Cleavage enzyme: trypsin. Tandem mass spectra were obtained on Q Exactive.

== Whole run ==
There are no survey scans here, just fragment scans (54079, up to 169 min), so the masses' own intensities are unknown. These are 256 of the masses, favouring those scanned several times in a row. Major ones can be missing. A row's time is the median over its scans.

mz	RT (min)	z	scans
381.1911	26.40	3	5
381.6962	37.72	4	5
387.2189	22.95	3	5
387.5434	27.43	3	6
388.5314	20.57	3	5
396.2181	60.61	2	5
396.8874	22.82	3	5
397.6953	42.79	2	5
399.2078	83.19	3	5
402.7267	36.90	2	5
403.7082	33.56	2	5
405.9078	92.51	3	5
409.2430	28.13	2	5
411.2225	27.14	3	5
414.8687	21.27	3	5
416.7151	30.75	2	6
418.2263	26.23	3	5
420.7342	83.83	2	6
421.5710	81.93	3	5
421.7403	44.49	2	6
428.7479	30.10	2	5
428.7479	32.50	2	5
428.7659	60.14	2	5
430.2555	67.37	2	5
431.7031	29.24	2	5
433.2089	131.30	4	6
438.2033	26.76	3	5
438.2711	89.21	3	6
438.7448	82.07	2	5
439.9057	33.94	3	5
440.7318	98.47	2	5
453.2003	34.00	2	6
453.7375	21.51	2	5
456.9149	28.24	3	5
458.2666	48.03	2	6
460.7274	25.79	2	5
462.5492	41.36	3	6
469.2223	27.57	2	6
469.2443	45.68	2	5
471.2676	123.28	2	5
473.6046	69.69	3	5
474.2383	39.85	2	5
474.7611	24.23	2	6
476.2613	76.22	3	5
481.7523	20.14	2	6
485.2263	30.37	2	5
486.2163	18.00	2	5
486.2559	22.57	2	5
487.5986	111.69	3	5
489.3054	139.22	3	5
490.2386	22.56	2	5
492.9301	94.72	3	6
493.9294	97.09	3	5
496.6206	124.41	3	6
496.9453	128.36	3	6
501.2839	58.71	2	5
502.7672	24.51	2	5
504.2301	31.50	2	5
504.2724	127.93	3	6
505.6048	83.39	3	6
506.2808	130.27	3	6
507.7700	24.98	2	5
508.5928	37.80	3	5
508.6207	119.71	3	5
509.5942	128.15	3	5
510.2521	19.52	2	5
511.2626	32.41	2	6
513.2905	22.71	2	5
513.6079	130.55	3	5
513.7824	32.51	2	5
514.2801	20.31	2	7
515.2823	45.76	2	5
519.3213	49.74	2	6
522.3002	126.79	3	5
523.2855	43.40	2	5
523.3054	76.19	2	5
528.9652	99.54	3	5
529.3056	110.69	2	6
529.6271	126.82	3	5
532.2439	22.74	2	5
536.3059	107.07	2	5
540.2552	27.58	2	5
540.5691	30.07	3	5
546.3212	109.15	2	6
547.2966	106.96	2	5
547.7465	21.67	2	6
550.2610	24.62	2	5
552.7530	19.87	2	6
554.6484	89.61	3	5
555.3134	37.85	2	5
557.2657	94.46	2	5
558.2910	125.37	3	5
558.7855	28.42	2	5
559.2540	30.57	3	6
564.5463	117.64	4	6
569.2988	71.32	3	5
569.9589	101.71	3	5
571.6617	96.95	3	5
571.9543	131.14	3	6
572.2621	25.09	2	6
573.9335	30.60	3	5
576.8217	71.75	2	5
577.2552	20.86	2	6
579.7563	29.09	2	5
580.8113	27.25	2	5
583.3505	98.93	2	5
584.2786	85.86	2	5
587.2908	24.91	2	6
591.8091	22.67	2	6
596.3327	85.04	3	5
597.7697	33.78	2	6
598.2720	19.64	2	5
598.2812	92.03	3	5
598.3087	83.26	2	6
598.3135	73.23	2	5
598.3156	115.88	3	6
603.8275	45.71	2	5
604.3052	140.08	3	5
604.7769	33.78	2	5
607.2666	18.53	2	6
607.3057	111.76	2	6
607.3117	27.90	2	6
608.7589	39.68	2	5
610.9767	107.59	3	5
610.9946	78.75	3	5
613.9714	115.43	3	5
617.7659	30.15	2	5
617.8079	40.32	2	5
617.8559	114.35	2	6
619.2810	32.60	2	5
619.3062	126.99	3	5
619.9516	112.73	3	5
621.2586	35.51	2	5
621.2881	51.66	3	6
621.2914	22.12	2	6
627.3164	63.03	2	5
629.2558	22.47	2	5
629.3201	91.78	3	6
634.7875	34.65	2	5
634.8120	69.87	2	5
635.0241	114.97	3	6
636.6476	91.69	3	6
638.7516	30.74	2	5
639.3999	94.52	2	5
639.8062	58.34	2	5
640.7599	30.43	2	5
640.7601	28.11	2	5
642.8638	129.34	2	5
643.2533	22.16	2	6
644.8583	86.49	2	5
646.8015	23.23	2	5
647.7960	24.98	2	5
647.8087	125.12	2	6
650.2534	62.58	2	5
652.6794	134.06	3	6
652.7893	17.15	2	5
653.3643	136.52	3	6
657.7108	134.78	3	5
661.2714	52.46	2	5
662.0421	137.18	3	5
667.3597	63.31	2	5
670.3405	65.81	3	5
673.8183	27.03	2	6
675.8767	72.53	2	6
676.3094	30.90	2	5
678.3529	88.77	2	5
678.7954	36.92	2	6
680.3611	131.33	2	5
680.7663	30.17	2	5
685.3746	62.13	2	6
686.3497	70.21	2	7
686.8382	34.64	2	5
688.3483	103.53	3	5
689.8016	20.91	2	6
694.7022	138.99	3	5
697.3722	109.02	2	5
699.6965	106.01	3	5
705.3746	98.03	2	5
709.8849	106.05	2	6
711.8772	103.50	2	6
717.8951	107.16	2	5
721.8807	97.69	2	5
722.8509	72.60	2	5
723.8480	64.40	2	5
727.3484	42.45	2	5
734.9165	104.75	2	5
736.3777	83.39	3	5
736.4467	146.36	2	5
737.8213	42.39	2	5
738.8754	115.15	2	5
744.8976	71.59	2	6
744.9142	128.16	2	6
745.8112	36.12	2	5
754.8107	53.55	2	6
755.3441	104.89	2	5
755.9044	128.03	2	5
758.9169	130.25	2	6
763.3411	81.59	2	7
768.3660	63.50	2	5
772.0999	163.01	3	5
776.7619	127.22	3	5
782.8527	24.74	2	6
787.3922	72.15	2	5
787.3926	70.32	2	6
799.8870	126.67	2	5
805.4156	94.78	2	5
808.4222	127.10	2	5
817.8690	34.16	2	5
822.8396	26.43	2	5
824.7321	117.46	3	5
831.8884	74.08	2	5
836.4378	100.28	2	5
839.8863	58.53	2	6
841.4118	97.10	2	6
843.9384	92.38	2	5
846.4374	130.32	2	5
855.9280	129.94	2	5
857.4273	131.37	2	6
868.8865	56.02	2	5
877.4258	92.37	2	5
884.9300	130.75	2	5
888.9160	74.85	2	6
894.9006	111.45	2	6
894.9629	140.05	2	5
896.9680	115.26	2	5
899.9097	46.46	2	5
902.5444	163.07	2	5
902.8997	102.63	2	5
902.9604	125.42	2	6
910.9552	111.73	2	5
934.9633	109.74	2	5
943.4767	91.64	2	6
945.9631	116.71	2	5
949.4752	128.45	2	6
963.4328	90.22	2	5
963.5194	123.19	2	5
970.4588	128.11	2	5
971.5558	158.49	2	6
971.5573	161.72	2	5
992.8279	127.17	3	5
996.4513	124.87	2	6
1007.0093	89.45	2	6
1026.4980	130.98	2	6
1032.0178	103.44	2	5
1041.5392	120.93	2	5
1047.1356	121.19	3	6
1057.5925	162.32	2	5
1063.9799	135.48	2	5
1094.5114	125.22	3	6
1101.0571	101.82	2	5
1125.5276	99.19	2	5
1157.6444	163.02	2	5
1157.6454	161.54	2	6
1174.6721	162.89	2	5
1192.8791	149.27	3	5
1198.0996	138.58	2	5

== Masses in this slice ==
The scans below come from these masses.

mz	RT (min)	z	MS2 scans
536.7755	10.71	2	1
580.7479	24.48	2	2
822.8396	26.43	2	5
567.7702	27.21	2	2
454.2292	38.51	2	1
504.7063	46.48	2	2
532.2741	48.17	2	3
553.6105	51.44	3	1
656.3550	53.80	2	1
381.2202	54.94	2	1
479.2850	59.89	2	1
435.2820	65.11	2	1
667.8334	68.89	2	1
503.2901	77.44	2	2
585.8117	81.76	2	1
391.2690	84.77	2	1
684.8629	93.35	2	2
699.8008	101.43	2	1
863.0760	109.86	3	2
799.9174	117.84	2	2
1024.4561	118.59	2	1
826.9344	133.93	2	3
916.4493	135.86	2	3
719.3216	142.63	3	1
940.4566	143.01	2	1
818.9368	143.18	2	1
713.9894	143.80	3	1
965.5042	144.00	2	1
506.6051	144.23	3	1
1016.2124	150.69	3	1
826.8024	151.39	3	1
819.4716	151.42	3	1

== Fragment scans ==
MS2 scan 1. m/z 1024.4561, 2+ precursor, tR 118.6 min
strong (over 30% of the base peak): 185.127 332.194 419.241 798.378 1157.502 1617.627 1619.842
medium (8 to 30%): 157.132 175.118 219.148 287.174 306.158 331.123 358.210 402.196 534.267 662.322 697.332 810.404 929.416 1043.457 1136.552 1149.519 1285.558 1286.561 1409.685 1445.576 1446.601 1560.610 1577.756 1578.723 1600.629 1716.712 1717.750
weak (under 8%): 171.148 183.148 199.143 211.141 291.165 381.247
Possible peptides:
1. LAFVGDC(+57.02)QNNMTYDLMR, secure
Assignments: a(2) = 157.132, y(1) = 175.118, b(2) = 185.127, y(2) = 306.158, b(3) = 332.194, y(3) = 419.241, y(4) = 534.267, y(5) = 697.332, y(6) = 798.378, y(7) = 929.416, y(8) = 1043.457, y(9) = 1157.502, y(10) = 1285.558, y(10) isotope = 1286.561, y(11) = 1445.576, y(12) = 1560.610, y(13) = 1617.627, y(14) = 1716.712

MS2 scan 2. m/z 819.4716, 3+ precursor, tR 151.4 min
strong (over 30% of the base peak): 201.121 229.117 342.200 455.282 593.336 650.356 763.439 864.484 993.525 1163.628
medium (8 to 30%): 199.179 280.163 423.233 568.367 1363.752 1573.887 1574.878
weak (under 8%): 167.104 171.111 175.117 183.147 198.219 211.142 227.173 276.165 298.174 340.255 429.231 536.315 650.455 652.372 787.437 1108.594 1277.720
Possible peptides:
1. DILLLDVTPLSLGIETLGGIFTR, secure
Assignments: int(LG) = 171.111, y(1) = 175.117, int(PL-CO) = 183.147, int(IL-CO) = 199.179, a(2) = 201.121, int(PL) = 211.142, int(IL) = 227.173, b(2) = 229.117, y(2) = 276.165, int(VTP-H2O) = 280.163, int(VTP) = 298.174, int(ILL) = 340.255, b(3) = 342.200, y(3) = 423.233, int(LDVT) = 429.231, b(4) = 455.282, y(4) = 536.315, b(5) = 568.367, y(5) = 593.336, y(6) = 650.356, y(7) = 763.439, y(15) 2+ = 787.437, y(8) = 864.484, y(9) = 993.525, y(11) = 1163.628, y(13) = 1363.752, y(15) = 1573.887, b(15)-H2O = 1574.878

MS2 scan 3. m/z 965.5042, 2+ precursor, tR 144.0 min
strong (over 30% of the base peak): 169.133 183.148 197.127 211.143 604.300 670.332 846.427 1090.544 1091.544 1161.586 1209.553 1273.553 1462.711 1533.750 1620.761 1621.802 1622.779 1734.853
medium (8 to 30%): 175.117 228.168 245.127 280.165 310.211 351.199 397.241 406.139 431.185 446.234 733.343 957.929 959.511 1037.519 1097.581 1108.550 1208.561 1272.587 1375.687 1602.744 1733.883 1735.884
Possible peptides:
1. VPISASDVAM(+15.99)LLEAAGVDR, secure
Assignments: a(2) = 169.133, y(1) = 175.117, int(PI-CO) = 183.148, b(2) = 197.127, int(PI) = 211.143, b(3) = 310.211, b(4) = 397.241, y(4) = 446.234, b(7) = 670.332, y(10) = 1090.544, y(10) isotope = 1091.544, y(11)-CH4SO = 1097.581, y(11) = 1161.586, y(13) = 1375.687, y(14) = 1462.711, y(15) = 1533.750, y(16)-H2O = 1602.744, y(16) = 1620.761, y(17) = 1733.883

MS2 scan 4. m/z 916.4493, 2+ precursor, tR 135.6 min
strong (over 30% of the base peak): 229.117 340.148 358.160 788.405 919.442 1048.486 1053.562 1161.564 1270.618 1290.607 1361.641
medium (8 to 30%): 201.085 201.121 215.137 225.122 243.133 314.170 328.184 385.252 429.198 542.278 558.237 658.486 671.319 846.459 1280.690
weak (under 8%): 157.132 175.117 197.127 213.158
Possible peptides: not identified

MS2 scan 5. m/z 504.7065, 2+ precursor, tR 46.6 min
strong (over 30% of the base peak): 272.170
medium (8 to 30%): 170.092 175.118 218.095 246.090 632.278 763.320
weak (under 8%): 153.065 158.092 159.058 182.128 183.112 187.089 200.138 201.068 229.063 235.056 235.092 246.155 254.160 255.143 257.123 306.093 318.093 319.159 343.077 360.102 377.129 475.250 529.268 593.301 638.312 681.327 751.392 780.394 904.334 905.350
Possible peptides:
1. NMMCAADPR, secure
Assignments: y(1)-NH3 = 158.092, y(1) = 175.118, a(2) = 218.095, b(2)-NH3 = 229.063, int(MC) = 235.056, b(2) = 246.090, y(2)-H2O = 254.160, y(2)-NH3 = 255.143, y(2) = 272.170, int(MCA) = 306.093, b(3)-NH3 = 360.102, b(3) = 377.129, y(5) = 529.268, y(6) = 632.278, y(7) = 763.320

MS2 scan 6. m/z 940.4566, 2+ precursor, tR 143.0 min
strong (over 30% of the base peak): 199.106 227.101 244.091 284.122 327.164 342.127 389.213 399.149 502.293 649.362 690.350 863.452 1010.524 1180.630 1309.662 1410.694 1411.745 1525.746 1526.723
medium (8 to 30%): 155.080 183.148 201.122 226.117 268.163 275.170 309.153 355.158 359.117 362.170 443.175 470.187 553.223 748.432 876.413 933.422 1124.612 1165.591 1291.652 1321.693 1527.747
Possible peptides:
1. AGPEDTEGLFDVFVNAAK, secure
Assignments: y(2)-NH3 = 201.122, b(3) = 226.117, int(GPE) = 284.122, a(4) = 327.164, int(PED) = 342.127, b(4) = 355.158, int(FDV) = 362.170, int(GPED) = 399.149, int(PEDT) = 443.175, b(5) = 470.187, y(5) = 502.293, b(6)-H2O = 553.223, y(6) = 649.362, y(7) = 748.432, y(8) = 863.452, y(16) 2+ = 876.413, y(9) = 1010.524, y(11) = 1180.630, y(12)-H2O = 1291.652, y(12) = 1309.662, y(13) = 1410.694, y(14) = 1525.746

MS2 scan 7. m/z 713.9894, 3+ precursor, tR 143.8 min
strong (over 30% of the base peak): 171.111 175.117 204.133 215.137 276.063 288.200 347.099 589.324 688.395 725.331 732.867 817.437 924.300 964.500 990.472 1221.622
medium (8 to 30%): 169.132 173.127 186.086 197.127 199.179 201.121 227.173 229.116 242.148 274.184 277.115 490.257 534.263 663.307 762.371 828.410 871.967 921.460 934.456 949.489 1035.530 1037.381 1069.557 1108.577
Possible peptides:
1. C(+57.02)DAVDDPELIDLVEMEVR with a sodium ion in place of a proton (+21.982 Da); the site is not settled, probable
Assignments: y(1) = 175.117, y(2) = 274.184, b(2) = 276.063, b(3) = 347.099, y(4) = 534.263, y(5) = 663.307, y(12) 2+ = 732.867, y(6) = 762.371, b(8) = 924.300, y(8) = 990.472, b(9) = 1037.381

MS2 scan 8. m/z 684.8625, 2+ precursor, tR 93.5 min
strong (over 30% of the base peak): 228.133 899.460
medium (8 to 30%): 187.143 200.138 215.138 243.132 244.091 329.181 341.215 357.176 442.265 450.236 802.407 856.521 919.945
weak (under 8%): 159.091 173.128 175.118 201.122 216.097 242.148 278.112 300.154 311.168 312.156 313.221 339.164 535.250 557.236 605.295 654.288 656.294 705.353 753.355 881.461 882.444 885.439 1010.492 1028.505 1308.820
Possible peptides:
1. GGILEPPGIC(+57.02)EVK, secure
Assignments: a(3) = 200.138, int(LE-CO) = 215.138, b(3) = 228.133, int(LE) = 243.132, a(4) = 313.221, b(4) = 341.215, y(8) 2+ = 450.236, y(4) = 535.250, int(PGIC(+57.02)E) = 557.236, int(PPGIC(+57.02)E) = 654.288, y(6) = 705.353, y(7) = 802.407, y(8)-H2O = 881.461, y(8)-NH3 = 882.444, y(8) = 899.460, y(9)-H2O = 1010.492, y(9) = 1028.505

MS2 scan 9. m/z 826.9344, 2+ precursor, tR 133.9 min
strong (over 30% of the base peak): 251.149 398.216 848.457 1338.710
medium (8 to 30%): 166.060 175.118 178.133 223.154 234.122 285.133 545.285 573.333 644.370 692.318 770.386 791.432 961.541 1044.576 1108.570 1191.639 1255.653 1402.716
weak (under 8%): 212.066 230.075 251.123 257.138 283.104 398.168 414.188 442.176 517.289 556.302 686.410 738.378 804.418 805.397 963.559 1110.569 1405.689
Possible peptides: unknown

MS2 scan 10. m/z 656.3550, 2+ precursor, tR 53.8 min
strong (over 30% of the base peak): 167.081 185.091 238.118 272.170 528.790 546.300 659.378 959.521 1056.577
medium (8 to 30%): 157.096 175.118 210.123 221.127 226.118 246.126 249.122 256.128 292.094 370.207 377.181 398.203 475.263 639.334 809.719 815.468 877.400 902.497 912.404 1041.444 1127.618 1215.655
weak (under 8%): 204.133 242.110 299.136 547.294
Possible peptides:
1. PSAPGSGVIAGGSVR, secure
Assignments: a(2) = 157.096, b(2)-H2O = 167.081, y(1) = 175.118, b(2) = 185.091, int(APG) = 226.118, b(3)-H2O = 238.118, b(3) = 256.128, int(PGSG) = 299.136, int(PGSGV) = 398.203, y(5) = 475.263, y(12) 2+ = 528.790, y(6) = 546.300, y(7) = 659.378, y(9) = 815.468, y(10) = 902.497, y(11) = 959.521, y(12) = 1056.577, y(13) = 1127.618

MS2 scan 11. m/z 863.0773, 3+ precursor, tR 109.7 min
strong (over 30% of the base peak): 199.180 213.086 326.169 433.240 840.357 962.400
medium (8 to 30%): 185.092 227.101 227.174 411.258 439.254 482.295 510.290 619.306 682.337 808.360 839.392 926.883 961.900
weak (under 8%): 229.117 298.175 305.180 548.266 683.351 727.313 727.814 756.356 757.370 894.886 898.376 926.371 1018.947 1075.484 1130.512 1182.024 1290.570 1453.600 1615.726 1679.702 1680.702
Possible peptides:
1. IIPDLLAGDPEYC(+57.02)NIM(+15.99)HADGAGTK, secure
Assignments: a(2) = 199.180, b(2) = 227.174, y(3) = 305.180, int(IPD) = 326.169, a(4) = 411.258, y(5) = 433.240, b(4) = 439.254, int(PDLLA) = 510.290, y(6) = 548.266, y(7) = 619.306, y(13) 2+ = 727.313, y(13) 2+ isotope = 727.814, y(8) = 756.356, y(15)-CH4SO 2+ = 808.360, y(9)-CH4SO = 839.392, y(15) 2+ = 840.357, y(17) 2+ = 926.371, y(18) 2+ = 961.900, y(18) 2+ isotope = 962.400, y(11) = 1130.512, y(12) = 1290.570, y(13) = 1453.600, y(15) = 1679.702, y(15) isotope = 1680.702

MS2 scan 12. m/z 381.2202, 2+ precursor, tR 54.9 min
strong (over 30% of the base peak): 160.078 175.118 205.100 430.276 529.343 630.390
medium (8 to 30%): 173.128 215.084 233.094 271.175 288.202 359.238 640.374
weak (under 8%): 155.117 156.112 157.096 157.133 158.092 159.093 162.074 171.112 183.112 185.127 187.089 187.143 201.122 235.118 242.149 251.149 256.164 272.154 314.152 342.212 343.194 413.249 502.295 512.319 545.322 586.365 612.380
Possible peptides:
1. MTVAALR, secure
Assignments: int(AL-CO) = 157.133, y(1)-NH3 = 158.092, int(VA) = 171.112, int(TV-CO) = 173.128, y(1) = 175.118, int(TV-H2O) = 183.112, int(AL) = 185.127, int(TV) = 201.122, a(2) = 205.100, b(2)-H2O = 215.084, b(2) = 233.094, int(VAA) = 242.149, int(AAL) = 256.164, y(2)-NH3 = 271.175, y(2) = 288.202, b(3)-H2O = 314.152, y(3)-NH3 = 342.212, int(TVAA) = 343.194, y(3) = 359.238, y(4)-NH3 = 413.249, y(4) = 430.276, y(5)-NH3 = 512.319, y(5) = 529.343, y(6)-H2O = 612.380, y(6) = 630.390

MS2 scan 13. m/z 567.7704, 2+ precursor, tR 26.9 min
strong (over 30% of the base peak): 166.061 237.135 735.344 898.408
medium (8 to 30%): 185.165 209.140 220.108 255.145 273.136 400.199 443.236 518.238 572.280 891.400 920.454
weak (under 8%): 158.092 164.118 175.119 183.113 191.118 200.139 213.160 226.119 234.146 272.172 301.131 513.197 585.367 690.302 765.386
Possible peptides:
1. VHYYEGNPR, secure
Assignments: y(1)-NH3 = 158.092, y(1) = 175.119, a(2) = 209.140, b(2) = 237.135, y(2)-NH3 = 255.145, y(2) = 272.172, int(HY-CO) = 273.136, int(HY) = 301.131, b(3) = 400.199, y(4) = 443.236, int(YYEG) = 513.197, y(8) 2+ = 518.238, y(5) = 572.280, y(6) = 735.344, y(7) = 898.408

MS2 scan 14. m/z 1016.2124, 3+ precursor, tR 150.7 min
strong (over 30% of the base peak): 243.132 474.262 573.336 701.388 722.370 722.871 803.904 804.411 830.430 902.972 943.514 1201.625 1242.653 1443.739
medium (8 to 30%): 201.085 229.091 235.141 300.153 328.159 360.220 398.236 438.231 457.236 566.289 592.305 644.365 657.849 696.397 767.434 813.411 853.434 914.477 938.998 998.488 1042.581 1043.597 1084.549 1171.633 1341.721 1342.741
Possible peptides: not identified

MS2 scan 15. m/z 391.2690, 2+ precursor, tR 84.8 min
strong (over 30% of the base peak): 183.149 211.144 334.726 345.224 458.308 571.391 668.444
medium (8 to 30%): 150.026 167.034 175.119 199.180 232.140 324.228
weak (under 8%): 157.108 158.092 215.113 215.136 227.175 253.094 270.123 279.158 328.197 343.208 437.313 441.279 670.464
Possible peptides:
1. IPLIIGR, secure
Assignments: y(1)-H2O = 157.108, y(1)-NH3 = 158.092, y(1) = 175.119, a(2) = 183.149, int(LI-CO) = 199.180, b(2) = 211.144, y(2)-NH3 = 215.113, int(LI) = 227.175, y(2) = 232.140, b(3) = 324.228, y(3)-NH3 = 328.197, y(6) 2+ = 334.726, y(3) = 345.224, b(4) = 437.313, y(4)-NH3 = 441.279, y(4) = 458.308, y(5) = 571.391, y(6) = 668.444

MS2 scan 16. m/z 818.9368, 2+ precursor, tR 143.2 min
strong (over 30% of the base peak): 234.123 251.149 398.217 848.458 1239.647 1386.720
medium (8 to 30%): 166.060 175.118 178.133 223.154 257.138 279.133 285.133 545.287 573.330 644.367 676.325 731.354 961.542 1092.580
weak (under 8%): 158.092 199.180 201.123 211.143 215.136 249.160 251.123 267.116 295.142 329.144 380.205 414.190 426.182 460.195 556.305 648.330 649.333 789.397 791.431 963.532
Possible peptides: unidentified

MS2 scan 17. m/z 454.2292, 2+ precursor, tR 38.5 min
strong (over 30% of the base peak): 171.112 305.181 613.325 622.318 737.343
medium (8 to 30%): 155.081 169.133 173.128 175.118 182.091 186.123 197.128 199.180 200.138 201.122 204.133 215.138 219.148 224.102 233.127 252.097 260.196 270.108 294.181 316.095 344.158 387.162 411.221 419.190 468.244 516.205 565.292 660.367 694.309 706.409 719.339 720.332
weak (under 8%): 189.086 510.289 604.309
Possible peptides:
1. GIDGPYTGK, secure
Assignments: int(GP) = 155.081, b(2) = 171.112, y(2)-H2O = 186.123, y(2) = 204.133, int(DGP) = 270.108, y(3) = 305.181, int(GPYT) = 419.190, y(4) = 468.244, y(5) = 565.292, y(6)-H2O = 604.309, y(6) = 622.318, y(7)-H2O = 719.339, y(7) = 737.343

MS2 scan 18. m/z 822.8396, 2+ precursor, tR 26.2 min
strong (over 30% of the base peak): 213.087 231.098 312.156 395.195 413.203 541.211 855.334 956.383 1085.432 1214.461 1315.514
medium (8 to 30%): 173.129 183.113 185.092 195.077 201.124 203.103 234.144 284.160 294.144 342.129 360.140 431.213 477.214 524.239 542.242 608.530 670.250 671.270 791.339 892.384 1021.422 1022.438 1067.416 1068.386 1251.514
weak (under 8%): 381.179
Possible peptides:
1. ETVTAETDQEC(+57.02)M(+15.99)SK, probable
2. ETVTEATDQEC(+57.02)M(+15.99)SK, outside chance
Assignments for the first candidate: int(TV-CO) = 173.129, int(TV-H2O) = 183.113, int(TV) = 201.124, a(2) = 203.103, b(2)-H2O = 213.087, b(2) = 231.098, y(2) = 234.144, b(3)-H2O = 312.156, y(3) = 381.179, b(4)-H2O = 413.203, b(4) = 431.213, y(4)-CH4SO = 477.214, y(4) = 541.211, y(5) = 670.250, y(10) = 1214.461, y(11)-CH4SO = 1251.514, y(11) = 1315.514

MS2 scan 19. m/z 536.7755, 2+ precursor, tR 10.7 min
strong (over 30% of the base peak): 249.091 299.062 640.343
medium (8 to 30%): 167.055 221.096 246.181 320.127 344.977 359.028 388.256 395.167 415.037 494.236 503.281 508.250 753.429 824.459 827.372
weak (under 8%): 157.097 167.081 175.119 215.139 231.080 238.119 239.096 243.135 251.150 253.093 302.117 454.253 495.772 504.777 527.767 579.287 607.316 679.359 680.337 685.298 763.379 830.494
Possible peptides:
1. M(+15.99)TALHDAAVK, secure
Assignments: a(2) = 221.096, b(2)-H2O = 231.080, y(2) = 246.181, b(2) = 249.091, int(LH) = 251.150, int(HD) = 253.093, b(3)-H2O = 302.117, b(3) = 320.127, y(4) = 388.256, int(HDAA) = 395.167, y(9)-H2O 2+ = 454.253, y(5) = 503.281, prec-CH4SO 2+ = 504.777, prec-H2O 2+ = 527.767, y(6) = 640.343, b(6) = 685.298, y(7) = 753.429, b(8)-CH4SO = 763.379, y(8) = 824.459, b(8) = 827.372

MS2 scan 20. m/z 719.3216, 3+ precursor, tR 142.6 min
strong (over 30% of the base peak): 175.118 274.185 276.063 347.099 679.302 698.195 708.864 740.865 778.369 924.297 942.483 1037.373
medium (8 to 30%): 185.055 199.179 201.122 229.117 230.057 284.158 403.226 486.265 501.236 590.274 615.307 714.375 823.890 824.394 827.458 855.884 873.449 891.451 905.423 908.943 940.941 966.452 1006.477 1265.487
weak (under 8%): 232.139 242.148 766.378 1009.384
Relative to scan 7, the neutral mass is about 16.00 Da heavier. Shared peaks include scan 7's b(2), b(3), b(8), b(9), y(1) and y(2). Moved by the same mass, divided by the ion's charge: that scan's y(5) to 679.302, y(6) to 778.369, y(8) to 1006.477, y(12) 2+ to 740.865.
Possible peptides:
1. C(+57.02)DAVDDPELIDLVEM(+15.99)EVR and a sodium ion in place of a proton (+21.982 Da), position not fixed by the fragments, probable
Assignments: y(1) = 175.118, int(ID-CO) = 201.122, int(ID) = 229.117, y(2) = 274.185, b(2) = 276.063, b(3) = 347.099, y(3) = 403.226, y(4)-CH4SO = 486.265, int(PE(+21.98)LID) = 590.274, y(5)-CH4SO = 615.307, y(5) = 679.302, y(12)-CH4SO 2+ = 708.864, y(6)-CH4SO = 714.375, y(12) 2+ = 740.865, y(6) = 778.369, y(14)-CH4SO 2+ = 823.890, y(14)-CH4SO 2+ isotope = 824.394, y(7)-CH4SO = 827.458, y(14) 2+ = 855.884, y(7)-H2O = 873.449, y(7) = 891.451, y(15) 2+ = 905.423, y(16)-CH4SO 2+ = 908.943, b(8) = 924.297, y(16) 2+ = 940.941, y(8)-CH4SO = 942.483, y(8) = 1006.477, a(9) = 1009.384, b(9) = 1037.373, b(11) = 1265.487

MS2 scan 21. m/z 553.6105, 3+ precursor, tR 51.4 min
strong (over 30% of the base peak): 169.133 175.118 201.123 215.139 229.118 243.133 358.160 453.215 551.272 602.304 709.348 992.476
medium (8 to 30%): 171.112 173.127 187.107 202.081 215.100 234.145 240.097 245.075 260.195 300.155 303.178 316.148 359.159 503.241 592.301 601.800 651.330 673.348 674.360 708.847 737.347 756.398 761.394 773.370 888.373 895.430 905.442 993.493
Possible peptides:
1. IEDVTPVPTDC(+57.02)TRR, secure
Assignments: int(VT-CO) = 173.127, y(1) = 175.118, int(DV-CO) = 187.107, int(VT) = 201.123, int(DV) = 215.100, a(2) = 215.139, b(2) = 243.133, int(ED) = 245.075, int(DVT) = 316.148, b(3) = 358.160, y(7) 2+ = 453.215, y(9) 2+ = 551.272, y(4) = 592.301, y(10) 2+ = 601.800, y(11) 2+ = 651.330, y(12) 2+ = 708.847, y(13) 2+ = 773.370

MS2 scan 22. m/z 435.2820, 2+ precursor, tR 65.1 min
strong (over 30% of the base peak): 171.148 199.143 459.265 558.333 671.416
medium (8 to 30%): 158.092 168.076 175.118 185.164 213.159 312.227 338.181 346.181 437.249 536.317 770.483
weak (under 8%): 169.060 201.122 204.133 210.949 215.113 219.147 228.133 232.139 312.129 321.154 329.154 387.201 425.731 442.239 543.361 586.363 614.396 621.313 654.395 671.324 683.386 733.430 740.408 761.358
Possible peptides:
1. VVIVLNGR, secure
Assignments: y(1)-NH3 = 158.092, a(2) = 171.148, y(1) = 175.118, int(VI-CO) = 185.164, b(2) = 199.143, int(VI) = 213.159, y(2)-NH3 = 215.113, int(LN) = 228.133, y(2) = 232.139, b(3) = 312.227, y(3)-NH3 = 329.154, y(3) = 346.181, y(4)-NH3 = 442.239, y(4) = 459.265, y(5) = 558.333, y(6)-NH3 = 654.395, y(6) = 671.416, y(7) = 770.483

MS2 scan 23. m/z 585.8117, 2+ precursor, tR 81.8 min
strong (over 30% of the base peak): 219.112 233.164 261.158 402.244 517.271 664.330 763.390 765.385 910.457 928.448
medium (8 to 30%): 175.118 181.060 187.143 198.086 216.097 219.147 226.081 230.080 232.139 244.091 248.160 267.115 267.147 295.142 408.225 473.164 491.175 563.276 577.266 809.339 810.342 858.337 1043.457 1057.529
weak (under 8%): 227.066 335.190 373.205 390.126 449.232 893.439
Possible peptides:
1. IFFVTNNSTK, secure
Assignments: int(TN-H2O) = 198.086, int(TN) = 216.097, a(2) = 233.164, y(2) = 248.160, b(2) = 261.158, int(FF-CO) = 267.147, int(FF) = 295.142, y(3) = 335.190, b(3) = 408.225, y(4) = 449.232, y(5) = 563.276, y(6) = 664.330, y(7) = 763.390, y(8)-NH3 = 893.439, y(8) = 910.457, y(9) = 1057.529

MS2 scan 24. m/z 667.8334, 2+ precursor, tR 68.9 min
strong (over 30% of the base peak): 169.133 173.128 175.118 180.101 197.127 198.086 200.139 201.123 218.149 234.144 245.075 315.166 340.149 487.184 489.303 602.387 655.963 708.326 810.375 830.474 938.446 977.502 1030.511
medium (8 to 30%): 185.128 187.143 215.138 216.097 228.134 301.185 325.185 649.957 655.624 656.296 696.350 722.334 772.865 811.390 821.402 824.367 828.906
Possible peptides:
1. EDLM(+15.99)NNLGTIAK, secure
Assignments: y(2)-H2O = 200.139, y(2)-NH3 = 201.123, y(2) = 218.149, b(2) = 245.075, b(3)-H2O = 340.149, b(4)-H2O = 487.184, y(5) = 489.303, y(6) = 602.387, y(8) = 830.474, y(9) = 977.502

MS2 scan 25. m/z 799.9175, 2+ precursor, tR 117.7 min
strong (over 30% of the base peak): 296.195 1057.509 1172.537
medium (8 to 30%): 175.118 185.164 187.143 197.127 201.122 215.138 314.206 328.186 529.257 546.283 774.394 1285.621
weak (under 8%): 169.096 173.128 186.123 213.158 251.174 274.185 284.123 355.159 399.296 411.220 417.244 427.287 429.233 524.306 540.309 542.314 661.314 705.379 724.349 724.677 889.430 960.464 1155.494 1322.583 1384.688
Possible peptides: not identified

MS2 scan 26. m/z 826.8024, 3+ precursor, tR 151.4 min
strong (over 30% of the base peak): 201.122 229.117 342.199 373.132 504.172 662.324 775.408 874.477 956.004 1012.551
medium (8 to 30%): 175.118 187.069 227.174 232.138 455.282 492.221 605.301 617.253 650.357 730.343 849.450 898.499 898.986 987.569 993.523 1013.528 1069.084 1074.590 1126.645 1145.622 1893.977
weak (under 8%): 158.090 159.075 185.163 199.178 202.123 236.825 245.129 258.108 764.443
Possible peptides:
1. DILLLDVTPLSLGIETLGGIFTR + a sodium ion in place of a proton (+21.982 Da) (site open), uncertain
Assignments: y(1)-NH3 = 158.090, y(1) = 175.118, a(2) = 201.122, a(2) isotope = 202.123, b(2) = 229.117, b(3) = 342.199, b(4) = 455.282, y(6) = 650.357, b(7)-H2O = 764.443, y(17) 2+ = 898.499, y(18) 2+ = 956.004, y(19) 2+ = 1012.551, y(20) 2+ = 1069.084, y(18)-NH3 = 1893.977

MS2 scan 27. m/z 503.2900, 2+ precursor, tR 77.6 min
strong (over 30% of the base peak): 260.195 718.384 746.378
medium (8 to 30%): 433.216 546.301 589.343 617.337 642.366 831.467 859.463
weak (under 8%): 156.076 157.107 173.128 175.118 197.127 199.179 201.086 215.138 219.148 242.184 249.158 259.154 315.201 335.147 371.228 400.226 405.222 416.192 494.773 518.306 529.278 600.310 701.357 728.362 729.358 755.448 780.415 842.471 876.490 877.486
Possible peptides:
1. RFELAELK, probable
Assignments: int(AE) = 201.086, y(2)-H2O = 242.184, y(2) = 260.195, y(3)-H2O = 371.228, a(3) = 405.222, b(3)-NH3 = 416.192, b(3) = 433.216, prec-NH3 2+ = 494.773, a(4) = 518.306, b(4)-NH3 = 529.278, b(4) = 546.301, a(5) = 589.343, b(5)-NH3 = 600.310, b(5) = 617.337, a(6) = 718.384, b(6)-H2O = 728.362, b(6)-NH3 = 729.358, b(6) = 746.378, a(7) = 831.467, b(7) = 859.463

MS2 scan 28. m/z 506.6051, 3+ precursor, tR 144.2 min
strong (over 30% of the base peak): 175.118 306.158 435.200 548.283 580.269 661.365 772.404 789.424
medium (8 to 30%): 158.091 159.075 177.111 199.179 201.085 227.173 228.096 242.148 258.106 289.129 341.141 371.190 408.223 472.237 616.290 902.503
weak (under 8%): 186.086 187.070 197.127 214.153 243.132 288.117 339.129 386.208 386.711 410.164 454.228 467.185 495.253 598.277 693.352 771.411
Possible peptides:
1. GSTGEALLQLLEMR, secure
Assignments: y(1)-NH3 = 158.091, int(TG) = 159.075, y(1) = 175.118, int(GE) = 187.070, int(LL-CO) = 199.179, int(EA) = 201.085, int(LQ-CO) = 214.153, int(LL) = 227.173, b(3)-H2O = 228.096, int(LQ) = 242.148, int(LE) = 243.132, int(GEA) = 258.106, int(TGE) = 288.117, y(2)-NH3 = 289.129, y(2) = 306.158, int(GEAL) = 371.190, y(6)-H2O 2+ = 386.208, y(6)-H2O 2+ isotope = 386.711, y(3) = 435.200, y(4) = 548.283, b(7)-H2O = 598.277, b(7) = 616.290, y(5) = 661.365, y(6)-H2O = 771.411, y(6)-NH3 = 772.404, y(6) = 789.424, y(7) = 902.503

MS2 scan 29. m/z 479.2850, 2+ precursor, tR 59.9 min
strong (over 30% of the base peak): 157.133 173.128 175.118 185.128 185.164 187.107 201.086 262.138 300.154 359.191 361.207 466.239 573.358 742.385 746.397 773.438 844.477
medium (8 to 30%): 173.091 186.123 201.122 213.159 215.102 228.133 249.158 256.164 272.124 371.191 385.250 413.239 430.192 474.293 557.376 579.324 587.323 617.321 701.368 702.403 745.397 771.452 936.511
Possible peptides:
1. LAAEVIVDK, secure
Assignments: a(2) = 157.133, b(2) = 185.128, b(3) = 256.164, y(2) = 262.138, int(AAE) = 272.124, int(AEV) = 300.154, y(3) = 361.207, int(AAEV) = 371.191, int(AEVI) = 413.239, y(4) = 474.293, y(5) = 573.358, y(6) = 702.403, y(7) = 773.438, y(8) = 844.477

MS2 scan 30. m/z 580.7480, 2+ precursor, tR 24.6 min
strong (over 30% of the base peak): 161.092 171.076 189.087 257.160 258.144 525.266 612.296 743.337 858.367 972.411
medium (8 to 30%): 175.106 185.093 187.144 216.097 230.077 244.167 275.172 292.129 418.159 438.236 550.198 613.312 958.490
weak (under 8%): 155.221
Possible peptides:
1. STNDMSSYQK, secure
Assignments: a(2) = 161.092, b(2)-H2O = 171.076, b(2) = 189.087, int(TN) = 216.097, int(ND) = 230.077, y(2)-H2O = 257.160, y(2)-NH3 = 258.144, y(2) = 275.172, int(YQ) = 292.129, b(4) = 418.159, y(3) = 438.236, y(4) = 525.266, y(5) = 612.296, y(6) = 743.337, y(7) = 858.367, y(8) = 972.411

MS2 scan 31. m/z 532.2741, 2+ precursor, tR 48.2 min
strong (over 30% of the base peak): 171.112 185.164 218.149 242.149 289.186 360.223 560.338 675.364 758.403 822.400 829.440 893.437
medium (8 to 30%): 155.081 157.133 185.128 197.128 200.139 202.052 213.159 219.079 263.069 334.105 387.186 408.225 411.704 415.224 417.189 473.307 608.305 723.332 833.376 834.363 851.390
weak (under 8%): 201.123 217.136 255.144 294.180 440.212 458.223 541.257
Possible peptides:
1. GLAM(+15.99)DSIAAAK, secure
Assignments: int(LA-CO) = 157.133, b(2) = 171.112, int(LA) = 185.128, y(2)-H2O = 200.139, y(2)-NH3 = 201.123, y(2) = 218.149, int(AM(+15.99)) = 219.079, b(3) = 242.149, int(M(+15.99)D) = 263.069, y(3) = 289.186, int(AM(+15.99)D) = 334.105, y(4) = 360.223, int(DSIA) = 387.186, y(8) 2+ = 411.704, b(5)-CH4SO = 440.212, y(5) = 473.307, y(6) = 560.338, y(7) = 675.364, y(8)-CH4SO = 758.403, y(8) = 822.400, y(9)-CH4SO = 829.440, y(9) = 893.437

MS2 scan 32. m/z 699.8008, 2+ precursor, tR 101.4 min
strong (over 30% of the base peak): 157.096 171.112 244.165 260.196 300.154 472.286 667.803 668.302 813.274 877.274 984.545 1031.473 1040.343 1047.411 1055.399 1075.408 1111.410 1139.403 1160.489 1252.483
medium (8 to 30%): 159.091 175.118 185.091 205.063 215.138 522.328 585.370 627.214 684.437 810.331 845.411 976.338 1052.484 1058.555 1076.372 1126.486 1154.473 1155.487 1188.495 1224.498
Possible peptides:
1. M(+15.99)GYWDADYVIK, carrying a sodium ion in place of a proton (+21.982 Da) at an undetermined site, probable
Assignments: imm W = 159.091, b(2) = 205.063, y(2) = 260.196, y(4) = 522.328, prec-CH4SO 2+ = 667.803, prec-CH4SO 2+ isotope = 668.302, b(7)-CH4SO = 813.274, y(7) = 845.411, b(7) = 877.274, b(8)-CH4SO = 976.338, y(8) = 1031.473, b(8) = 1040.343, b(9)-CH4SO = 1075.408, a(9) = 1111.410, b(9) = 1139.403, b(10)-CH4SO = 1188.495, a(10) = 1224.498, b(10) = 1252.483

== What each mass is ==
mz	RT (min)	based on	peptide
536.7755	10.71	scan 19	M(+15.99)TALHDAAVK
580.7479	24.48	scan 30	STNDMSSYQK
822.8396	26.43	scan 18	ETVTAETDQEC(+57.02)M(+15.99)SK
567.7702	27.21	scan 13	VHYYEGNPR
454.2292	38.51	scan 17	GIDGPYTGK
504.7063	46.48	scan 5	NMMCAADPR
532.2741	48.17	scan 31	GLAM(+15.99)DSIAAAK
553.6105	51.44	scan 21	IEDVTPVPTDC(+57.02)TRR
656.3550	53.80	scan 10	PSAPGSGVIAGGSVR
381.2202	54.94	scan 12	MTVAALR
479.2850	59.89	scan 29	LAAEVIVDK
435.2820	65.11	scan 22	VVIVLNGR
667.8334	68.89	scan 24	EDLM(+15.99)NNLGTIAK
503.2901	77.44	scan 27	RFELAELK
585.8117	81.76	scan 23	IFFVTNNSTK
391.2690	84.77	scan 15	IPLIIGR
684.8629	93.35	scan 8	GGILEPPGIC(+57.02)EVK
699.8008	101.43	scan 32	M(+15.99)GYWDADYVIK with a sodium ion in place of a proton (+21.982 Da); the site is not settled
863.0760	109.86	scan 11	IIPDLLAGDPEYC(+57.02)NIM(+15.99)HADGAGTK
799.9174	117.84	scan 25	unknown
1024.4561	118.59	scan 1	LAFVGDC(+57.02)QNNMTYDLMR
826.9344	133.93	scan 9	unknown
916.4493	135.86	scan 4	unknown
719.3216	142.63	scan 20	C(+57.02)DAVDDPELIDLVEM(+15.99)EVR, carrying a sodium ion in place of a proton (+21.982 Da) at an undetermined site
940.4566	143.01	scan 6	AGPEDTEGLFDVFVNAAK
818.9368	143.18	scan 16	unknown
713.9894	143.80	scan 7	C(+57.02)DAVDDPELIDLVEMEVR plus a sodium ion in place of a proton (+21.982 Da), site not determined
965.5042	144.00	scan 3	VPISASDVAM(+15.99)LLEAAGVDR
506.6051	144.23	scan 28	GSTGEALLQLLEMR
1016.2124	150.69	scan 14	unknown
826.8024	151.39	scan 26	DILLLDVTPLSLGIETLGGIFTR with a sodium ion in place of a proton (+21.982 Da) (unlocalised) (only a guess)
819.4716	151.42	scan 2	DILLLDVTPLSLGIETLGGIFTR